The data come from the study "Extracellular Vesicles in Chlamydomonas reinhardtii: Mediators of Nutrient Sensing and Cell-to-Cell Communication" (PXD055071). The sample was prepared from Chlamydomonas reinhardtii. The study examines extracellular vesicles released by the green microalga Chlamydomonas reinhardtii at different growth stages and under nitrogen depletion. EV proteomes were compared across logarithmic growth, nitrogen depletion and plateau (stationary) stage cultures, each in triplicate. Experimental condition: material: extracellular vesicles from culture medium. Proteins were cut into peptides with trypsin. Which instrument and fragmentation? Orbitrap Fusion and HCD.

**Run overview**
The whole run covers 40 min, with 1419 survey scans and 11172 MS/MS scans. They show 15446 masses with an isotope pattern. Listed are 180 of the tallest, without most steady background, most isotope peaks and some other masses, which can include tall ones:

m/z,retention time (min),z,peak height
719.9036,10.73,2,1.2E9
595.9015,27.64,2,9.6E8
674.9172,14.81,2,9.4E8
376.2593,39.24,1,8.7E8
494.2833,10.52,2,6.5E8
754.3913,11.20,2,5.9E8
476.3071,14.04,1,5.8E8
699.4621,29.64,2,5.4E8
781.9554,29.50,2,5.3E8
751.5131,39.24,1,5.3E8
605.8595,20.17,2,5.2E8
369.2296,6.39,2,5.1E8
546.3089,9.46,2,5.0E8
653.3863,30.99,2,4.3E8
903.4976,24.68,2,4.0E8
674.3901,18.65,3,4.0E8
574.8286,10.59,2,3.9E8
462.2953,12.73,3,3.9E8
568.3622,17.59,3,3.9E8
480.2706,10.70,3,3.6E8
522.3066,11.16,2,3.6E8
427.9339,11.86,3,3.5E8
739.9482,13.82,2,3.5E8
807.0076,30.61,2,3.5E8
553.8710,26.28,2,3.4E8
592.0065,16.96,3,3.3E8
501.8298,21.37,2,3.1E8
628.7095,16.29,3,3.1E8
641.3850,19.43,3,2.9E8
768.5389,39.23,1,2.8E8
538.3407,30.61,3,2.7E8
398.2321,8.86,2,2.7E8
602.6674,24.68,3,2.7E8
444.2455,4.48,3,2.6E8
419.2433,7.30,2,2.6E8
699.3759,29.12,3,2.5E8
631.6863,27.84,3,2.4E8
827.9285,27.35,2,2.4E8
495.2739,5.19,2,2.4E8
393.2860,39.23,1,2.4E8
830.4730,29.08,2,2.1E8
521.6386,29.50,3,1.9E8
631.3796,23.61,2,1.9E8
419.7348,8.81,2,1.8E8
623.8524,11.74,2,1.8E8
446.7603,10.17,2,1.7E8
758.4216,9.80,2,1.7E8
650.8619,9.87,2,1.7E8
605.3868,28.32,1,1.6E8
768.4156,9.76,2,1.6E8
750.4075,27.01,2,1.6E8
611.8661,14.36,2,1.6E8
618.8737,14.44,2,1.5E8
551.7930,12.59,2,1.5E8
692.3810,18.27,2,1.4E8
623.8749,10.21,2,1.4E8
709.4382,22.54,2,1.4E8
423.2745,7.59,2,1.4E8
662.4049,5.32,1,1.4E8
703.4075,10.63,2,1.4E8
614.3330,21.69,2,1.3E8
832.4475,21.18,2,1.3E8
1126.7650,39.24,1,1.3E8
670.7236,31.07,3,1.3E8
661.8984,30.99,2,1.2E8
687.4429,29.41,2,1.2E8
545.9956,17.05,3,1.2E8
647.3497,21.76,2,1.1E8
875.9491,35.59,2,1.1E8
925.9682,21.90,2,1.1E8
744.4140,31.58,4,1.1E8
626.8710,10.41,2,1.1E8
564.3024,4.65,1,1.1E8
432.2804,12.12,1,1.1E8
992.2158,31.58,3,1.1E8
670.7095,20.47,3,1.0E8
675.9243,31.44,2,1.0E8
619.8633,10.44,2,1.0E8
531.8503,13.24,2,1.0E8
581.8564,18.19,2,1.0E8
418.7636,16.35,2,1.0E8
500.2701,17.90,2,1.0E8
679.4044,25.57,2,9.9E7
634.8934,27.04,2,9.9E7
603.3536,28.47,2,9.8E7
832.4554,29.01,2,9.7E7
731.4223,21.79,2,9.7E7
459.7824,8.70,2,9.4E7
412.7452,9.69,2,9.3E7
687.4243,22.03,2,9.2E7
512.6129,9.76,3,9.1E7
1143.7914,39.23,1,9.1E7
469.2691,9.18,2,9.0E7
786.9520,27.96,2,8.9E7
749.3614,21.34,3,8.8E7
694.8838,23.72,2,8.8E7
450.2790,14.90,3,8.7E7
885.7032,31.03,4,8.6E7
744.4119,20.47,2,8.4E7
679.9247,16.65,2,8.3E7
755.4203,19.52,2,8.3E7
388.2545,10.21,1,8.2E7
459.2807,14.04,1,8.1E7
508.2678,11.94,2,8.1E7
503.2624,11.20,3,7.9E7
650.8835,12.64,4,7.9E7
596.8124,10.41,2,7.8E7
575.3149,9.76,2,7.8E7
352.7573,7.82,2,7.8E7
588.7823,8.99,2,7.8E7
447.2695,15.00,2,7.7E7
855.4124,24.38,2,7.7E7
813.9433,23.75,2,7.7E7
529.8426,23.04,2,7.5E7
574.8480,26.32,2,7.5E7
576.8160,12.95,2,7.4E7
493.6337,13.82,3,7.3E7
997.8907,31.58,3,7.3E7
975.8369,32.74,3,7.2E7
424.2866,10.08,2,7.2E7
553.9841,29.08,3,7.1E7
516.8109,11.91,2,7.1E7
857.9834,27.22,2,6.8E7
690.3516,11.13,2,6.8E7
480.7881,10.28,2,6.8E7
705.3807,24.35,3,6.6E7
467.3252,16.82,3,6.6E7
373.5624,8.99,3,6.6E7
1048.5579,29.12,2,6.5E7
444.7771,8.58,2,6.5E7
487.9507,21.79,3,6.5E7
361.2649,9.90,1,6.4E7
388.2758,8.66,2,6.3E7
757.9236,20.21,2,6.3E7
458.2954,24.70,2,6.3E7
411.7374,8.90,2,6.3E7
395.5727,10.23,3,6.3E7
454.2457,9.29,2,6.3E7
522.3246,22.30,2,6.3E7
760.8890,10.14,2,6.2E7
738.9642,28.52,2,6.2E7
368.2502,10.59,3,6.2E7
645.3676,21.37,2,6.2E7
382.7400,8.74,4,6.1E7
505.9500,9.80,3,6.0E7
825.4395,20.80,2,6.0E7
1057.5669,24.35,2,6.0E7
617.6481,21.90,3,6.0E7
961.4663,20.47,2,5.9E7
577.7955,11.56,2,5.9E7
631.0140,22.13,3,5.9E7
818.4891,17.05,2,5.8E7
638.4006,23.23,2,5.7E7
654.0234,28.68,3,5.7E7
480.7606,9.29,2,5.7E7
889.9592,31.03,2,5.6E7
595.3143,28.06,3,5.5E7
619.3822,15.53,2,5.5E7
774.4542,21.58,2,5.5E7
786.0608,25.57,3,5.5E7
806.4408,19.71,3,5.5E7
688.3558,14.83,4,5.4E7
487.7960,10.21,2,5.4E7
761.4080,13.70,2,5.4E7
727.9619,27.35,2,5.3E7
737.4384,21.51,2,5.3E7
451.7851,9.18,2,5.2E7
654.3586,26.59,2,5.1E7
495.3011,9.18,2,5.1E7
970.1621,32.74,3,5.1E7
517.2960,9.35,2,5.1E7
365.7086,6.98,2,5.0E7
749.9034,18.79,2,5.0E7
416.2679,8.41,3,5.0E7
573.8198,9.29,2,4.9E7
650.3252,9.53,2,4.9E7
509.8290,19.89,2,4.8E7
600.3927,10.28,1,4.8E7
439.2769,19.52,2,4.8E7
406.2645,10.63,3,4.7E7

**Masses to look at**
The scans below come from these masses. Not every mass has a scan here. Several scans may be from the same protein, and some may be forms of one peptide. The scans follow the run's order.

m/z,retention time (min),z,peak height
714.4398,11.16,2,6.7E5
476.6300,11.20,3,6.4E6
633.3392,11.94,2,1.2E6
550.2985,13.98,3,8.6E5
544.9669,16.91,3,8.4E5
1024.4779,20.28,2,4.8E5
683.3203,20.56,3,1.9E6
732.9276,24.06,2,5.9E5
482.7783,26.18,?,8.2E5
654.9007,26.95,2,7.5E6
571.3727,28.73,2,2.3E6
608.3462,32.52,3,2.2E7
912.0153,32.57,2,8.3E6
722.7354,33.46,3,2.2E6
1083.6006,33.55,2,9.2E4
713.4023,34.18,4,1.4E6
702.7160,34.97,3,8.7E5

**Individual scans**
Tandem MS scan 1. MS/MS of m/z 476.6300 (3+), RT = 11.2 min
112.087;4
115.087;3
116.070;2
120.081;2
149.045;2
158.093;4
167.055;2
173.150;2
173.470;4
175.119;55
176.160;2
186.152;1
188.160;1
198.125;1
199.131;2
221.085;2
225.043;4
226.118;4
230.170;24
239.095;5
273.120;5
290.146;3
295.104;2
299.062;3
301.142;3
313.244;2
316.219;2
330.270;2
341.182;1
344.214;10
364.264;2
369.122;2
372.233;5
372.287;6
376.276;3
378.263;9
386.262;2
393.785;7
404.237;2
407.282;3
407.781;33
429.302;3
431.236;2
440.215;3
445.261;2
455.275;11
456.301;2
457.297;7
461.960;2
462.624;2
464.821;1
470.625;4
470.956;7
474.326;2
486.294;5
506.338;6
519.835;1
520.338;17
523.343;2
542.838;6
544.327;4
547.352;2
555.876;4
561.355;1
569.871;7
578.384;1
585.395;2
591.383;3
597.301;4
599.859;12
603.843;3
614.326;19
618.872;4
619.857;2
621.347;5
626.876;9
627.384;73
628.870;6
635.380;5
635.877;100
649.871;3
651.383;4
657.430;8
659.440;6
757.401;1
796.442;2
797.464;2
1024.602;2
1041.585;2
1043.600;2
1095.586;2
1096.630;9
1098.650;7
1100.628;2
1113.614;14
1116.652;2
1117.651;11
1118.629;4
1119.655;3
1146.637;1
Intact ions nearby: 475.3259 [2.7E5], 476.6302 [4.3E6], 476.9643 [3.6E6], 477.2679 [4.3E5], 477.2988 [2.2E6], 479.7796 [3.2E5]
Peptide call: (+229.16)-NIK(+229.16)PQVDR (99%)
From: Adenosylhomocysteinase (CHLRE_03g204250v5, A8IXE0)
Assignments:
ion	m/z
y1	175.119
y2	290.146
y5	614.326
y6²⁺	486.294
y7²⁺	542.838
b1	344.214
b2	457.297
b3²⁺	407.781
b5²⁺	520.338
b6²⁺	569.871
b7²⁺	627.384
y1-NH3	158.093
y2-NH3	273.120
y5-NH3	597.301
b6-NH3²⁺	561.355
b7-NH3²⁺	618.872
a1	316.219
a2	429.302
parent-H2O³⁺	470.625
parent-NH3³⁺	470.956
int(PQ-CO)	198.125
int(PQ)	226.118
int(PQVD)	440.215
immonium R-NH3	112.087
tag ion	230.170

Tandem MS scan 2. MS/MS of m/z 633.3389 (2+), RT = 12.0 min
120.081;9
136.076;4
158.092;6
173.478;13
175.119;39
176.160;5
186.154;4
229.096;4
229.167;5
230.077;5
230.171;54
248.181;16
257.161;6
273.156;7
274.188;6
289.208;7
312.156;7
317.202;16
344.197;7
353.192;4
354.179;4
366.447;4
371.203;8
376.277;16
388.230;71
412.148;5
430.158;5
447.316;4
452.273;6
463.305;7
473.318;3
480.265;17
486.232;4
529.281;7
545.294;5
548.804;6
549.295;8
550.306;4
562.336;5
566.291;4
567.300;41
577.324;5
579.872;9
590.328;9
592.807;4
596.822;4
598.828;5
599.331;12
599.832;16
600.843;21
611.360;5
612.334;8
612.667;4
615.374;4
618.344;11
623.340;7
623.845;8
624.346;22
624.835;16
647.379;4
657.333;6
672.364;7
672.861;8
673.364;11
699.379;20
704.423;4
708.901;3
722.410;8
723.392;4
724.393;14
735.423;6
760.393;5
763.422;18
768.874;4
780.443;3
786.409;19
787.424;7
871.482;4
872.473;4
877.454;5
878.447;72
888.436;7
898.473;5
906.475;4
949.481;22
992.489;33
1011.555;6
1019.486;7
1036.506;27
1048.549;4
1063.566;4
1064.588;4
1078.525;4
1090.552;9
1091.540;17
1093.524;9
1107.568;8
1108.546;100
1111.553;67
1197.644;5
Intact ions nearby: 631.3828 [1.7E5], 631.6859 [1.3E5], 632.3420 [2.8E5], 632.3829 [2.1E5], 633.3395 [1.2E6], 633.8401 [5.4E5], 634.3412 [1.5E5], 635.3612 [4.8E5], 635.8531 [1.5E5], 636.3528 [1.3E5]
Peptide call: (+229.16)-SYSPVDNVR (99%)
From: Prolyl endopeptidase (CHLRE_17g697650v5, A0A2K3CNQ9)
Assignments:
ion	m/z
y1	175.119
y2	274.188
y3	388.230
y6	699.379
y7	786.409
y8	949.481
b1	317.202
b2	480.265
b3	567.300
b5	763.422
b6	878.447
b7	992.489
y1-NH3	158.092
y2-NH3	257.161
y3-NH3	371.203
y4-NH3	486.232
a1	289.208
a2	452.273
a5	735.423
int(PVD)	312.156
immonium Y	136.076
tag ion	230.171

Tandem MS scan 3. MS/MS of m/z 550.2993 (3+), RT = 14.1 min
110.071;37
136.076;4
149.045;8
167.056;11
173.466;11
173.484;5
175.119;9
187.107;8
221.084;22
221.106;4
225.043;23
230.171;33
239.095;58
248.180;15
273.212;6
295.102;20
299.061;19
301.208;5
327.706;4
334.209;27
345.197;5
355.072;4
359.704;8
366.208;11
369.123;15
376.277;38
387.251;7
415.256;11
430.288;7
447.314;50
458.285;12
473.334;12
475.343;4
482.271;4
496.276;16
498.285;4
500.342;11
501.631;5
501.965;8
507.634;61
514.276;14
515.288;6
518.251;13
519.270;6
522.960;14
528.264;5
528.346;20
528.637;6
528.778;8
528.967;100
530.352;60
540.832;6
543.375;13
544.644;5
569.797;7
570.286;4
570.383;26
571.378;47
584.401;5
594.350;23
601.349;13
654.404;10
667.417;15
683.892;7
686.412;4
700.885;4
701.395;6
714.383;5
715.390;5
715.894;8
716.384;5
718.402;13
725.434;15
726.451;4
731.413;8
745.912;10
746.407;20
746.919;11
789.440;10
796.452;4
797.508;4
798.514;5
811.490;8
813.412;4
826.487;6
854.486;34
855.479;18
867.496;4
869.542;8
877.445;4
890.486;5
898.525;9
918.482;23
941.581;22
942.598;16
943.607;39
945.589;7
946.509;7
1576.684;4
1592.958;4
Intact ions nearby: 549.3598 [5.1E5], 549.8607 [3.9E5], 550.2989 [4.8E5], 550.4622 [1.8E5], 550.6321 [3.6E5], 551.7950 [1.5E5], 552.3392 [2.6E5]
Peptide call: (+229.16)-DIIM(+15.99)AEHM(+15.99)AK(+229.16) (99%)
From: Adenosylhomocysteinase (CHLRE_03g204250v5, A8IXE0)
Assignments:
ion	m/z
y1	376.277
y2	447.314
y3	594.350
y4	731.413
y4²⁺	366.208
b1	345.197
b2	458.285
b4	718.402
b5	789.440
b6	918.482
y3-CH4SO	530.352
y4-NH3	714.383
y4-CH4SO²⁺	334.209
y5-CH4SO	796.452
y6-CH4SO	867.496
b4-CH4SO	654.404
b6-CH4SO	854.486
b7-H2O²⁺	519.270
a2	430.288
a3	543.375
a6	890.486
parent-CH4SO³⁺	528.967
immonium H	110.071
tag ion	230.171

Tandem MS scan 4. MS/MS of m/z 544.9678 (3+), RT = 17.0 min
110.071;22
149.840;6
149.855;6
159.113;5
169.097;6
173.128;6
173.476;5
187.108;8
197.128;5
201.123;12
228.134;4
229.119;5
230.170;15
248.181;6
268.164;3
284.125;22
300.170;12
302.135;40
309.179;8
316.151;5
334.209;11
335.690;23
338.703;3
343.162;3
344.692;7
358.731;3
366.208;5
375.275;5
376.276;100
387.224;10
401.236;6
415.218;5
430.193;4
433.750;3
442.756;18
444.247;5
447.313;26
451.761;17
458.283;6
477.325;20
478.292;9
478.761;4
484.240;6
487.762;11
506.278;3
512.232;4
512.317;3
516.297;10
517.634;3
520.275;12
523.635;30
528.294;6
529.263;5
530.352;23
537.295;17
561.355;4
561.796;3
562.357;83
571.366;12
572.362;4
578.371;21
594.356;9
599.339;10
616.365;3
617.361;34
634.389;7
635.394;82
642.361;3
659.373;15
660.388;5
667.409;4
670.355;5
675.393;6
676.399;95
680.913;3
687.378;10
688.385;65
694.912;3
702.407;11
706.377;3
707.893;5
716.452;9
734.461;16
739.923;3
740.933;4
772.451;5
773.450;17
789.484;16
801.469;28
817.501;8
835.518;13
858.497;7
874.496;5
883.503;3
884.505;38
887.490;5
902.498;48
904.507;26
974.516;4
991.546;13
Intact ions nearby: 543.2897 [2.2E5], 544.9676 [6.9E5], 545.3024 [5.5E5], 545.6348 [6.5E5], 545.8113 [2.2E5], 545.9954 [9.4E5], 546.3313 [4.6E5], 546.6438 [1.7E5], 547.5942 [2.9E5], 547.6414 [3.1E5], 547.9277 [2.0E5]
Compared with scan 3, the neutral mass is about 15.99 Da lighter. Recurring here: scan 3's b2, y1, y2 and y4²⁺. Moved by the same mass: scan 3's b4 to 702.407, b5 to 773.450.
Peptide call: (+229.16)-DIIMAEHM(+15.99)AK(+229.16) (99%)
From: Adenosylhomocysteinase (CHLRE_03g204250v5, A8IXE0)
Assignments:
ion	m/z
y1	376.276
y2	447.313
y4²⁺	366.208
b2	458.283
b3	571.366
b4	702.407
b5	773.450
b7²⁺	520.275
y3-CH4SO	530.352
y4-CH4SO	667.409
y4-CH4SO²⁺	334.209
parent-CH4SO³⁺	523.635
immonium H	110.071
tag ion	230.170

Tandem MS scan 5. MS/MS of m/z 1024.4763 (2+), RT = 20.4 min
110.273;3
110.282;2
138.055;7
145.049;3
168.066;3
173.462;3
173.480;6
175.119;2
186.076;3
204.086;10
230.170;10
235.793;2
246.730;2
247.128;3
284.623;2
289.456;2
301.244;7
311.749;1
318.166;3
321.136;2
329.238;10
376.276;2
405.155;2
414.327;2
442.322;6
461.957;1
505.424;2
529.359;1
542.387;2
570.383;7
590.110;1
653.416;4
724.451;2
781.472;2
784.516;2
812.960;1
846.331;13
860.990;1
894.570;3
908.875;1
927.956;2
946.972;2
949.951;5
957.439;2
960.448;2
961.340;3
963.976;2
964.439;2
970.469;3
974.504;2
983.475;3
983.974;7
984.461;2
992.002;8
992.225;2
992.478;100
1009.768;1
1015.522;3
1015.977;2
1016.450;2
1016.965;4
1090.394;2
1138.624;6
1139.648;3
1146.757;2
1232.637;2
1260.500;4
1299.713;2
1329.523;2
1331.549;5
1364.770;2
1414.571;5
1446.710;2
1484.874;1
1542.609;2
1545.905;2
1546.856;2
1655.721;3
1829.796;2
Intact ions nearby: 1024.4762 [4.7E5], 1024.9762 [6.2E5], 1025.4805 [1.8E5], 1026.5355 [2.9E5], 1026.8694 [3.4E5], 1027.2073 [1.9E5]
Peptide call: (+229.16)-VLQM(+15.99)AGIEDC(+57.02)YTC(+57.02)SR (99%)
From: Small ribosomal subunit protein uS5 (CHLRE_01g039250v5, A0A2K3E794)
Assignments:
ion	m/z
y1	175.119
y6	846.331
y7	961.340
y8	1090.394
y10	1260.500
y11	1331.549
b1	329.238
b2	442.322
b3	570.383
y3-NH3	405.155
y12-CH4SO	1414.571
y14-CH4SO	1655.721
b4-CH4SO	653.416
b5-CH4SO	724.451
b9-CH4SO	1138.624
a1	301.244
a2	414.327
a3	542.387
parent-CH4SO²⁺	992.478
parent-NH3²⁺	1015.977
tag ion	230.170

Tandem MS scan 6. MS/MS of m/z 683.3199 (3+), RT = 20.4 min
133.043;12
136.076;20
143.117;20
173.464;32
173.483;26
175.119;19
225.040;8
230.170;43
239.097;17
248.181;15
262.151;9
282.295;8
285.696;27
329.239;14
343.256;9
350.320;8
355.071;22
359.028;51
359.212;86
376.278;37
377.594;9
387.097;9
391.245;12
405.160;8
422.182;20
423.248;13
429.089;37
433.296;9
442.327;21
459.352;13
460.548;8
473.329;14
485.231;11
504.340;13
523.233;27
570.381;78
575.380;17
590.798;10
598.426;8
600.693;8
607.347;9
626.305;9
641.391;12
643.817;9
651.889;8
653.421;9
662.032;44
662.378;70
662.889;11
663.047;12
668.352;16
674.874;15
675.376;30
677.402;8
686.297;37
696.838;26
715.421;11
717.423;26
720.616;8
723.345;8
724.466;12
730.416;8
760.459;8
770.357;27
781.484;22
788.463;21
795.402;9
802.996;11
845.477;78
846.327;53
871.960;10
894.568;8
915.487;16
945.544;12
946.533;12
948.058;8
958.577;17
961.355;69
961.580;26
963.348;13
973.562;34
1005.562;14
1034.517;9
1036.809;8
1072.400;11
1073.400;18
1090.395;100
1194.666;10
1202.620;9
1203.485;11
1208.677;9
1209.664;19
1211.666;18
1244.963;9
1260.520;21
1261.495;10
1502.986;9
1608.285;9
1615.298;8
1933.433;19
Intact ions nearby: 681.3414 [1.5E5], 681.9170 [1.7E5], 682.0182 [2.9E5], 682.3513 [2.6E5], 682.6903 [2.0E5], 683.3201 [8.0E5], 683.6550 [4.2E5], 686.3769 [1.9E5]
Same neutral mass as scan 5, at another charge and at about the same time. Shared peaks include that scan's b1, b2, b3, y1, y6, y7, y8 and y10.
Peptide call: (+229.16)-VLQM(+15.99)AGIEDC(+57.02)YTC(+57.02)SR (99%)
From: Small ribosomal subunit protein uS5 (CHLRE_01g039250v5, A0A2K3E794)
Assignments:
ion	m/z
y1	175.119
y2	262.151
y3	422.182
y4	523.233
y5	686.297
y6	846.327
y7	961.355
y8	1090.395
y9	1203.485
y10	1260.520
b1	329.239
b2	442.327
b3	570.381
b4	717.423
b5	788.463
b6	845.477
b7	958.577
b9	1202.620
y3-NH3	405.160
y8-H2O	1072.400
b4-CH4SO	653.421
b6-CH4SO	781.484
b7-CH4SO	894.568
a5	760.459
immonium C(cam)	133.043
immonium Y	136.076
tag ion	230.170

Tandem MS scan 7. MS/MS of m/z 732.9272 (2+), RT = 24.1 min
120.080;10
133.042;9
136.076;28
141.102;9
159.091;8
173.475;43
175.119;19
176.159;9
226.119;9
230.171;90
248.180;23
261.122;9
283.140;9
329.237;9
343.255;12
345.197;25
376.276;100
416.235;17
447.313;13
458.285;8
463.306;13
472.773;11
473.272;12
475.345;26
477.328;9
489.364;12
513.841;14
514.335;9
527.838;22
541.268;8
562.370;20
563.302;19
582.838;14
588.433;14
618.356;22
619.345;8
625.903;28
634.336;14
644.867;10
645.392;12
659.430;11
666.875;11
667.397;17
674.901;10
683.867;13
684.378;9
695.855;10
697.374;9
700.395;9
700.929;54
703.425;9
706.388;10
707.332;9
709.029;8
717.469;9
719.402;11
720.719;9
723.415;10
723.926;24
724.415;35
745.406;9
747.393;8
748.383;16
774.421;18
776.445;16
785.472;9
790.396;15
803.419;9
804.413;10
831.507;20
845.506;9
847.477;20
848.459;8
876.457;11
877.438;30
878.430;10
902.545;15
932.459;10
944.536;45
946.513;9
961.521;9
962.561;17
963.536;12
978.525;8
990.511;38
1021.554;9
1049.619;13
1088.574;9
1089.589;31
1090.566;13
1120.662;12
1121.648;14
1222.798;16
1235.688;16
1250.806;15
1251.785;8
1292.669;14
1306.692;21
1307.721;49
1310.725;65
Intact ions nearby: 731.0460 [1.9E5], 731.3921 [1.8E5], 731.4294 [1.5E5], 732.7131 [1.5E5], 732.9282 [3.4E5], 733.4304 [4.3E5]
Peptide call: (+229.16)-DAFANELVK(+229.16) (99%)
From: Dynein regulatory complex subunit 6 (DRC6, A8JHD7)
Assignments:
ion	m/z
y1	376.276
y2	475.345
y3	588.433
y4	717.469
y5	831.507
y6	902.545
y7	1049.619
y8	1120.662
b1	345.197
b2	416.235
b3	563.302
b4	634.336
b5	748.383
b7	990.511
b8	1089.589
parent-H2O²⁺	723.926
parent-NH3²⁺	724.415
immonium F	120.080
tag ion	230.171

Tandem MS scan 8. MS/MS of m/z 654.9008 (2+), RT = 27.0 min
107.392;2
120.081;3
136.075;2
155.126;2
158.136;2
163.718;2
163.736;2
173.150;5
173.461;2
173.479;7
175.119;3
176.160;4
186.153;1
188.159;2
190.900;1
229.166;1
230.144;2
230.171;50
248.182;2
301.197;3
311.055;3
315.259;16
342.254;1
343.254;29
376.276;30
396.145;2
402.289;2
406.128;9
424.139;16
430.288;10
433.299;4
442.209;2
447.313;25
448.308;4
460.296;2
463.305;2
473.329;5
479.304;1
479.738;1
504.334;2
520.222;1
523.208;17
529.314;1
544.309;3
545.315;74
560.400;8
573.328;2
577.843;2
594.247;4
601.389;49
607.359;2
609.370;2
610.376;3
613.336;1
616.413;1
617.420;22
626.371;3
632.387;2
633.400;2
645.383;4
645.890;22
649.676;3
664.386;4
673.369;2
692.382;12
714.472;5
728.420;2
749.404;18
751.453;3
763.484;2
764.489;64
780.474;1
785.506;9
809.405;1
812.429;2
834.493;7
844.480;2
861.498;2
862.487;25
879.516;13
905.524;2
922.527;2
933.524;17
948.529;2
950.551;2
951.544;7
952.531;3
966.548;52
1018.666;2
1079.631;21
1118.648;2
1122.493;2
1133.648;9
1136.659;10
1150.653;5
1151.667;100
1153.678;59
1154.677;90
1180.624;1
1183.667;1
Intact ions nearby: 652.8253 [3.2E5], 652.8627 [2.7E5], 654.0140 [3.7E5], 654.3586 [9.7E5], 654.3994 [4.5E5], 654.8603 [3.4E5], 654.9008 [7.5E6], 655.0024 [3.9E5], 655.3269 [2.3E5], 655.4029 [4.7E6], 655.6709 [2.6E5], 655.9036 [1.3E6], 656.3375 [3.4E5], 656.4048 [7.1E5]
Peptide call: (+229.16)-LSDFGLAK(+229.16) (99%)
From: Protein kinase domain-containing protein (CHLRE_16g664850v5, A0A2K3CTS3)
Assignments:
ion	m/z
y1	376.276
y2	447.313
y3	560.400
y4	617.420
y5	764.489
y6	879.516
y7	966.548
b1	343.254
b2	430.288
b3	545.315
b4	692.382
b5	749.404
b6	862.487
b7	933.524
y6-H2O	861.498
y7-H2O	948.529
b6-H2O	844.480
a1	315.259
a2	402.289
a4	664.386
a6	834.493
parent-H2O²⁺	645.890
immonium F	120.081
tag ion	230.171

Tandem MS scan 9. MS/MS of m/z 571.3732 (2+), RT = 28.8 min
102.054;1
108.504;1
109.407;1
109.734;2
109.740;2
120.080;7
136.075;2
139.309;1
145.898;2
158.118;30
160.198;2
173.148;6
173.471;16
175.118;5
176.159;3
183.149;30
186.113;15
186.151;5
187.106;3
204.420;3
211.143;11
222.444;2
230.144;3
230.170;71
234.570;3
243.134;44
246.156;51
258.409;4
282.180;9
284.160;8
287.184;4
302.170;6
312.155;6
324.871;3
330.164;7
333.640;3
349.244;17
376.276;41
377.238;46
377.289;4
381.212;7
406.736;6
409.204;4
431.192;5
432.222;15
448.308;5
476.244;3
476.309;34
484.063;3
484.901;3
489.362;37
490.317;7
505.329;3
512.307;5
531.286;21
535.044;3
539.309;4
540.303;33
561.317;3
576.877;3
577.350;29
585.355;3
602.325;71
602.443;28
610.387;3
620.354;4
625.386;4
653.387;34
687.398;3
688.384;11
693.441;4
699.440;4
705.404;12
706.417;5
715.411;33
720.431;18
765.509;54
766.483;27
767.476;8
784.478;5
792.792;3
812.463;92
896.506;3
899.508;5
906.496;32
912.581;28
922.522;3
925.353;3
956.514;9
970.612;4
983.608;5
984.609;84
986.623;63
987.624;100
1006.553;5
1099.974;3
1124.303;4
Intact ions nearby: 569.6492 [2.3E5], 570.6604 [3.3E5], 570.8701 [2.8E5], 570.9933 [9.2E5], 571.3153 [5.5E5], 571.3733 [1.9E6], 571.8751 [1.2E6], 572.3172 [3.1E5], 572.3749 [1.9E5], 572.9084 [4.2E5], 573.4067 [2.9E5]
Peptide call: not identified

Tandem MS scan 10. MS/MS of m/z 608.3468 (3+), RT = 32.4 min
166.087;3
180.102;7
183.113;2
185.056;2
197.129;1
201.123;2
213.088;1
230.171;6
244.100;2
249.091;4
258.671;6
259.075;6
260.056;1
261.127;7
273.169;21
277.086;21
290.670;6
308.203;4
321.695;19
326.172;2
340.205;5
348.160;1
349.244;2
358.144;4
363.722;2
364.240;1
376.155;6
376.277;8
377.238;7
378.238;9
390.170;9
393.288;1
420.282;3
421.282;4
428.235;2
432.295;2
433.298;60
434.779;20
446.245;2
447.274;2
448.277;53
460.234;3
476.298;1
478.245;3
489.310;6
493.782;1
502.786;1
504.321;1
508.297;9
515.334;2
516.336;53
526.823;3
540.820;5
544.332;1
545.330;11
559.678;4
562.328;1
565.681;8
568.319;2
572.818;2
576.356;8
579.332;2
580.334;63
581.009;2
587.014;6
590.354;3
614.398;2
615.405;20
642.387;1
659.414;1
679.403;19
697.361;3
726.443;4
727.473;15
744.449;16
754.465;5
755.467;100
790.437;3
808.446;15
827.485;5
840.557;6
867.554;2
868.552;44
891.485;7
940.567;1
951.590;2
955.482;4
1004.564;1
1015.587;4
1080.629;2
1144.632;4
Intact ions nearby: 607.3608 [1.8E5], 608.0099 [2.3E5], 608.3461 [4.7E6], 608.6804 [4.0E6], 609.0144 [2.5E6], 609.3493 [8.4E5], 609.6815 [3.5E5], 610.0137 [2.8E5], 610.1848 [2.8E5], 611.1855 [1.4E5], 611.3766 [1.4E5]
Peptide call: (+229.16)-FAPPLLM(+15.99)EVM(+15.99)GK(+229.16) (99%)
From: Choline transporter-like protein (CHLRE_01g021500v5, A0A2K3E635)
Assignments:
ion	m/z
y1	376.277
y2	433.298
y3	580.334
y3²⁺	290.670
y4	679.403
y4²⁺	340.205
y5	808.446
y6	955.482
y6²⁺	478.245
b1	377.238
b2	448.277
b3	545.330
b4	642.387
b5	755.467
b6	868.552
b7	1015.587
b8	1144.632
y3-CH4SO	516.336
y3-H2O	562.328
y3-CH4SO²⁺	258.671
y4-CH4SO	615.405
y4-CH4SO²⁺	308.203
y5-CH4SO	744.449
y5-H2O	790.437
y6-CH4SO	891.485
y6-CH4SO²⁺	446.245
y7-CH4SO	1004.564
b7-CH4SO	951.590
b8-CH4SO	1080.629
a1	349.244
a2	420.282
a5	727.473
a6	840.557
parent-CH4SO³⁺	587.014
int(M(+15.99)E-CO)	249.091
int(M(+15.99)E-H2O)	259.075
int(LM(+15.99))	261.127
int(M(+15.99)E)	277.086
int(M(+15.99)EV-H2O)	358.144
int(M(+15.99)EV)	376.155
int(LM(+15.99)E)	390.170
int(PPLL)	421.282
int(PPLLM(+15.99))	568.319
int(PPLLM(+15.99)E)	697.361
tag ion	230.171

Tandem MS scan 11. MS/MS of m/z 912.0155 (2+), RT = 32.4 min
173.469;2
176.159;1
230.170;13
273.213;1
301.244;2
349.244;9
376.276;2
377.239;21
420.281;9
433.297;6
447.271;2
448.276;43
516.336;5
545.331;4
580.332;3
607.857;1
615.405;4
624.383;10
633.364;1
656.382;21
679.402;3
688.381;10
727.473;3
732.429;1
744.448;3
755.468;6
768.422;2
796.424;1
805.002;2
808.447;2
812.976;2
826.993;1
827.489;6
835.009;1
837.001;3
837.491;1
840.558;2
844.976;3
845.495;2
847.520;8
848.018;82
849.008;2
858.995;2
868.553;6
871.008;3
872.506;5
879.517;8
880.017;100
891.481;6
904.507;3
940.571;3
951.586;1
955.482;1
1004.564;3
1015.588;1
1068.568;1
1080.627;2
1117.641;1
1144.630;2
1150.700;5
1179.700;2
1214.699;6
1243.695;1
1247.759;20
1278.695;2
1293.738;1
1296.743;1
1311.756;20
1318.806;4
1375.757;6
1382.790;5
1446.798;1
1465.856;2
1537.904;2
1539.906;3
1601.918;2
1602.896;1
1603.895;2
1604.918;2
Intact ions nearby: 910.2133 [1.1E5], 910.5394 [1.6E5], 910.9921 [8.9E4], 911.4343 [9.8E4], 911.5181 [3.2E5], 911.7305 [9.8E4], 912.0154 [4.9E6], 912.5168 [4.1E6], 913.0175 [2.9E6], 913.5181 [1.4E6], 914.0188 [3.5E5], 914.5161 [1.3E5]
Same neutral mass as scan 10, in a different charge state and at about the same time. Recurring here: that scan's b7, b8, y1, y2, y3, y4, y5 and y6.
Peptide call: (+229.16)-FAPPLLM(+15.99)EVM(+15.99)GK(+229.16) (99%)
From: Choline transporter-like protein (CHLRE_01g021500v5, A0A2K3E635)
Assignments:
ion	m/z
y1	376.276
y2	433.297
y3	580.332
y4	679.402
y5	808.447
y6	955.482
y7	1068.568
y9	1278.695
y10	1375.757
y10²⁺	688.381
y11	1446.798
b1	377.239
b2	448.276
b3	545.331
b5	755.468
b6	868.553
b7	1015.588
b8	1144.630
b9	1243.695
y3-CH4SO	516.336
y4-CH4SO	615.405
y5-CH4SO	744.448
y6-CH4SO	891.481
y7-CH4SO	1004.564
y9-CH4SO	1214.699
y10-CH4SO	1311.756
y10-CH4SO²⁺	656.382
y11-CH4SO	1382.790
b7-CH4SO	951.586
b8-CH4SO	1080.627
b9-CH4SO	1179.700
a1	349.244
a2	420.281
a5	727.473
a6	840.558
parent-CH4SO²⁺	880.017
tag ion	230.170

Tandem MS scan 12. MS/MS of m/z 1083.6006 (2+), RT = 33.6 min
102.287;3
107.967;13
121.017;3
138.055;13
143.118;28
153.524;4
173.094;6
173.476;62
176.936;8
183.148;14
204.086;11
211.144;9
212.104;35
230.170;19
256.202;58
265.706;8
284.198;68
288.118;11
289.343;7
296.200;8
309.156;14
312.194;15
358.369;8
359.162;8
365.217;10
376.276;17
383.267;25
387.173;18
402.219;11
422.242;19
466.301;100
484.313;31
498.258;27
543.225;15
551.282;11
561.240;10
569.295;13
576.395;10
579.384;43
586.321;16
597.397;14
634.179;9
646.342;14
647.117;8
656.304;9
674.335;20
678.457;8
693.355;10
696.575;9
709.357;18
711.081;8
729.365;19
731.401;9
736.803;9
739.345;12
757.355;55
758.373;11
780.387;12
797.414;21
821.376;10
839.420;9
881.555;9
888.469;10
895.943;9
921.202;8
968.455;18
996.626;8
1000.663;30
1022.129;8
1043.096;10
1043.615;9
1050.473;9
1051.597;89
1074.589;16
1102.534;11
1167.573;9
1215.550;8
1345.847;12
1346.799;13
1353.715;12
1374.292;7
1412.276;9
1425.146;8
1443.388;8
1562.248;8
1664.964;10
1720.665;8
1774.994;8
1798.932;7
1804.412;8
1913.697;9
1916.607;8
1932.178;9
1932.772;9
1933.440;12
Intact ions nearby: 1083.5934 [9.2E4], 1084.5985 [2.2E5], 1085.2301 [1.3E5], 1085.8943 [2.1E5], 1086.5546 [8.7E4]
Peptide call: (+229.16)-GDSANM(+15.99)PTFPILTSLK(+229.16) (90%)
From: Choline transporter-like protein (CHLRE_01g021500v5, A0A2K3E635)
Assignments:
ion	m/z
y1	376.276
y3	576.395
y7	1000.663
y10	1345.847
b2	402.219
b5	674.335
b6	821.376
a5	646.342
parent-H2O²⁺	1074.589
tag ion	230.170

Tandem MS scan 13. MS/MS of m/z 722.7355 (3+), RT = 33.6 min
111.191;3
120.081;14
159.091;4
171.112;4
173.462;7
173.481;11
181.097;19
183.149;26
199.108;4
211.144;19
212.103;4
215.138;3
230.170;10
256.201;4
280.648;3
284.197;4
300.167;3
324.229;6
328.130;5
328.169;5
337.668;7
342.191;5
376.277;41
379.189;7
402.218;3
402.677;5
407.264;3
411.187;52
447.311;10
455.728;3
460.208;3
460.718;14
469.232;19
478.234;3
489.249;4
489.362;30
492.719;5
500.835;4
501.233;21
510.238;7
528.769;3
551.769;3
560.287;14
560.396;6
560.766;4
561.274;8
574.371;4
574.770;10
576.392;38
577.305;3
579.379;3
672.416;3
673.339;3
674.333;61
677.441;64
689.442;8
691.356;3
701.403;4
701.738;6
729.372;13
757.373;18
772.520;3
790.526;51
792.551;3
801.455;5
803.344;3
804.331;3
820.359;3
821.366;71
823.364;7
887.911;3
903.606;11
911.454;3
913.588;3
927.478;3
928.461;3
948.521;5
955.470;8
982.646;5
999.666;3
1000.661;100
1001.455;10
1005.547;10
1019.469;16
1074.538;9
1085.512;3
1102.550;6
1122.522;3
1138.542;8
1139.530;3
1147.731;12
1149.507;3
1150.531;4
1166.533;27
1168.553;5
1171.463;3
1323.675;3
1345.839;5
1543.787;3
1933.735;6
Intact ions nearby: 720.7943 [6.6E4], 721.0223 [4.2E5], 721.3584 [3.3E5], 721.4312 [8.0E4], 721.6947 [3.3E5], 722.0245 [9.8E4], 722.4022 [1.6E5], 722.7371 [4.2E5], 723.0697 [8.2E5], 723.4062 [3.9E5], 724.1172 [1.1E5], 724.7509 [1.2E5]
The same neutral mass as scan 12, in a different charge state and at about the same time. The peaks in common include scan 12's b2, b5, b6, y1, y3, y7 and y10.
Peptide call: (+229.16)-GDSANM(+15.99)PTFPILTSLK(+229.16) (99%)
From: Choline transporter-like protein (CHLRE_01g021500v5, A0A2K3E635)
Assignments:
ion	m/z
y1	376.277
y2	489.362
y3	576.392
y4	677.441
y5	790.526
y6	903.606
y7	1000.661
y7²⁺	500.835
y8	1147.731
y8²⁺	574.371
y10	1345.839
b2	402.218
b3	489.249
b4	560.287
b5	674.333
b6	821.366
b8	1019.469
b9	1166.533
y5-H2O	772.520
y7-H2O	982.646
b6-CH4SO	757.373
b8-CH4SO	955.470
b8-H2O	1001.455
b9-NH3	1149.507
a9	1138.542
parent-CH4SO³⁺	701.403
int(PT-CO)	171.112
int(PT-H2O)	181.097
int(PI-CO)	183.149
int(PT)	199.108
int(PI)	211.144
int(LT)	215.138
int(PIL)	324.229
immonium F	120.081
tag ion	230.170
parent-CH4SO³⁺ 13C	701.738

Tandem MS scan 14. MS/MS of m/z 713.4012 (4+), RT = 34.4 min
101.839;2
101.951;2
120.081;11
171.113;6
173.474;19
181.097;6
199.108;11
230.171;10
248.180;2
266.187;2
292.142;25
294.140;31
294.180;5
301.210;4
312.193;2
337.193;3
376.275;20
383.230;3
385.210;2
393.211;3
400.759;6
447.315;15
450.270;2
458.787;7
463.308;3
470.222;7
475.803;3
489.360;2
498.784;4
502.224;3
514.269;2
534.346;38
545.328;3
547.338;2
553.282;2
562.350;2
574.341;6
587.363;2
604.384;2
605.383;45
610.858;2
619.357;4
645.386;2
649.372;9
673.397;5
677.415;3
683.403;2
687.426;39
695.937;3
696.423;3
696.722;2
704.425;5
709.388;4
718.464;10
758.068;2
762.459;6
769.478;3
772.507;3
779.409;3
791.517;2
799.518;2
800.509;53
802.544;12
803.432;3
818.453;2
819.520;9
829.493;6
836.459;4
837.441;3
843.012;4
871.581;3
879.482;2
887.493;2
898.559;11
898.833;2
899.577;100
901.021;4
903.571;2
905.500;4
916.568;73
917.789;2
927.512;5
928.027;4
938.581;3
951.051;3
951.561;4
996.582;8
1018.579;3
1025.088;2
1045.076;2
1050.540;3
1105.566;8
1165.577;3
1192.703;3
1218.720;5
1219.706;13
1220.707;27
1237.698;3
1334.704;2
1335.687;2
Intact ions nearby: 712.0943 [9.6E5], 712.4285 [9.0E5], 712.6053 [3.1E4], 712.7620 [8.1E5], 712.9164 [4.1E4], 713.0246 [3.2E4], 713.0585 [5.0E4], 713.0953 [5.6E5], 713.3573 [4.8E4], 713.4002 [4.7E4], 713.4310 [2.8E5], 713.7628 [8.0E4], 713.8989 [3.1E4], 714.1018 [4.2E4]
Peptide call: (+229.16)-APFQEFTDFLAK(+229.16)PHIGESK(+229.16) as its M+1 isotope (90%)
From: Small ribosomal subunit protein uS5 (CHLRE_01g039250v5, A0A2K3E794)
Assignments:
ion	m/z
y1	376.275
y2	463.308
y4	649.372
y5	762.459
y6²⁺	450.270
y7	996.582
y7²⁺	498.784
y8²⁺	677.415
y10²⁺	769.478
y11²⁺	843.012
y11³⁺	562.350
y13²⁺	951.051
y14³⁺	683.403
b1	301.210
b3	545.328
b4	673.397
b7	1050.540
b8	1165.577
b12²⁺	927.512
b14³⁺	696.722
y3-H2O	574.341
y9-NH3²⁺	704.425
immonium F	120.081
tag ion	230.171
y13²⁺ 13C	951.561

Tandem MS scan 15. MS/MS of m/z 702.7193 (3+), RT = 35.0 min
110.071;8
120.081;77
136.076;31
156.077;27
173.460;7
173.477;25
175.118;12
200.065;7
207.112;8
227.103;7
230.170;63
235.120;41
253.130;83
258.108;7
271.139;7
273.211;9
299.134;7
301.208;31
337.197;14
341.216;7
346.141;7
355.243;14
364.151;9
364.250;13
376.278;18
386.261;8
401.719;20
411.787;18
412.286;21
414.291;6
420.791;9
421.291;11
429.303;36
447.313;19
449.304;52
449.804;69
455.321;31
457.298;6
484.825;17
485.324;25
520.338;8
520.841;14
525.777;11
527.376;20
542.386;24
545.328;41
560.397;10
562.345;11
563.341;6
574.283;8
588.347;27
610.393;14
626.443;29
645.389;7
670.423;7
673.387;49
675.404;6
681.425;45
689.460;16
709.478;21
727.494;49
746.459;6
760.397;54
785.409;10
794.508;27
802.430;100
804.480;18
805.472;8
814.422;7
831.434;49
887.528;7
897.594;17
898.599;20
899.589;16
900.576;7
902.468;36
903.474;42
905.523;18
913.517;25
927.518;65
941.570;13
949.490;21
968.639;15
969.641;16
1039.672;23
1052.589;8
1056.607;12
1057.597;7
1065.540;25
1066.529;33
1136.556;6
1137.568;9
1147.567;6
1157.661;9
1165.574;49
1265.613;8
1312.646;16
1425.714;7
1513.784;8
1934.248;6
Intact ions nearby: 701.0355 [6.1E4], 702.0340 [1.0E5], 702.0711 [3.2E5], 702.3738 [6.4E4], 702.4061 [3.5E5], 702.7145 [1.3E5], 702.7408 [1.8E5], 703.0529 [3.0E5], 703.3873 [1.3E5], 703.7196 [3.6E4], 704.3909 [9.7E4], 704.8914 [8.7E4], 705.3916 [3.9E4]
Peptide call: (+229.16)-APFQEFTDFLAK(+229.16)PH (99%)
From: Small ribosomal subunit protein uS5 (CHLRE_01g039250v5, A0A2K3E794)
Assignments:
ion	m/z
y1	156.077
y2	253.130
y3	610.393
y4	681.425
y4²⁺	341.216
y5	794.508
y6	941.570
y7	1056.607
y8	1157.661
y13²⁺	903.474
b1	301.208
b3	545.328
b4	673.387
b5	802.430
b6	949.490
b8	1165.574
b9	1312.646
b10	1425.714
b12²⁺	927.518
y2-H2O	235.120
b5-NH3	785.409
b8-H2O	1147.567
a1	273.211
a4	645.389
int(FTD-H2O)	346.141
int(FTD)	364.151
int(LAK(+229.16))	542.386
int(FLAK(+229.16))	689.460
immonium H	110.071
immonium F	120.081
tag ion	230.170

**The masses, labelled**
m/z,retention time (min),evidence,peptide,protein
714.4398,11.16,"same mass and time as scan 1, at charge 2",(+229.16)-NIK(+229.16)PQVDR,Adenosylhomocysteinase (A8IXE0)
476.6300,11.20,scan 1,(+229.16)-NIK(+229.16)PQVDR,Adenosylhomocysteinase (A8IXE0)
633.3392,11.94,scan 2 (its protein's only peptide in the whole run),(+229.16)-SYSPVDNVR,Prolyl endopeptidase (A0A2K3CNQ9) (rests on one peptide)
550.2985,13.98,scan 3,(+229.16)-DIIM(+15.99)AEHM(+15.99)AK(+229.16),Adenosylhomocysteinase (A8IXE0)
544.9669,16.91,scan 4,(+229.16)-DIIMAEHM(+15.99)AK(+229.16),Adenosylhomocysteinase (A8IXE0)
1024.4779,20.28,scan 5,(+229.16)-VLQM(+15.99)AGIEDC(+57.02)YTC(+57.02)SR,Small ribosomal subunit protein uS5 (A0A2K3E794)
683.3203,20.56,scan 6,(+229.16)-VLQM(+15.99)AGIEDC(+57.02)YTC(+57.02)SR,Small ribosomal subunit protein uS5 (A0A2K3E794)
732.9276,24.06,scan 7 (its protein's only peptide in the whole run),(+229.16)-DAFANELVK(+229.16),DRC6 (rests on one peptide)
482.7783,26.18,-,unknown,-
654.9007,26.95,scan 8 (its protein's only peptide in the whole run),(+229.16)-LSDFGLAK(+229.16),Protein kinase domain-containing protein (A0A2K3CTS3) (rests on one peptide)
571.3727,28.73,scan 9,unknown,-
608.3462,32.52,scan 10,(+229.16)-FAPPLLM(+15.99)EVM(+15.99)GK(+229.16),Choline transporter-like protein (A0A2K3E635)
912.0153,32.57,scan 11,(+229.16)-FAPPLLM(+15.99)EVM(+15.99)GK(+229.16),Choline transporter-like protein (A0A2K3E635)
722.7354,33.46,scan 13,(+229.16)-GDSANM(+15.99)PTFPILTSLK(+229.16),Choline transporter-like protein (A0A2K3E635)
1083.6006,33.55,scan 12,(+229.16)-GDSANM(+15.99)PTFPILTSLK(+229.16),Choline transporter-like protein (A0A2K3E635)
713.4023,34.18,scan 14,(+229.16)-APFQEFTDFLAK(+229.16)PHIGESK(+229.16) as its M+1 isotope,Small ribosomal subunit protein uS5 (A0A2K3E794)
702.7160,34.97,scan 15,(+229.16)-APFQEFTDFLAK(+229.16)PH,Small ribosomal subunit protein uS5 (A0A2K3E794)

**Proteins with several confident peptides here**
- Scans 1, 3 and 4: 2 peptides of Adenosylhomocysteinase (CHLRE_03g204250v5, A8IXE0). These scans cover residues 328-337 and 369-376 of its 483 residues.
- Scans 5, 6, 14 and 15: 3 peptides of Small ribosomal subunit protein uS5 (CHLRE_01g039250v5, A0A2K3E794). These scans cover residues 211-225 and 262-280 of its 286 residues.
- Scans 10, 11, 12 and 13: 2 peptides of Choline transporter-like protein (CHLRE_01g021500v5, A0A2K3E635). These scans cover residues 573-588 and 779-790 of its 803 residues.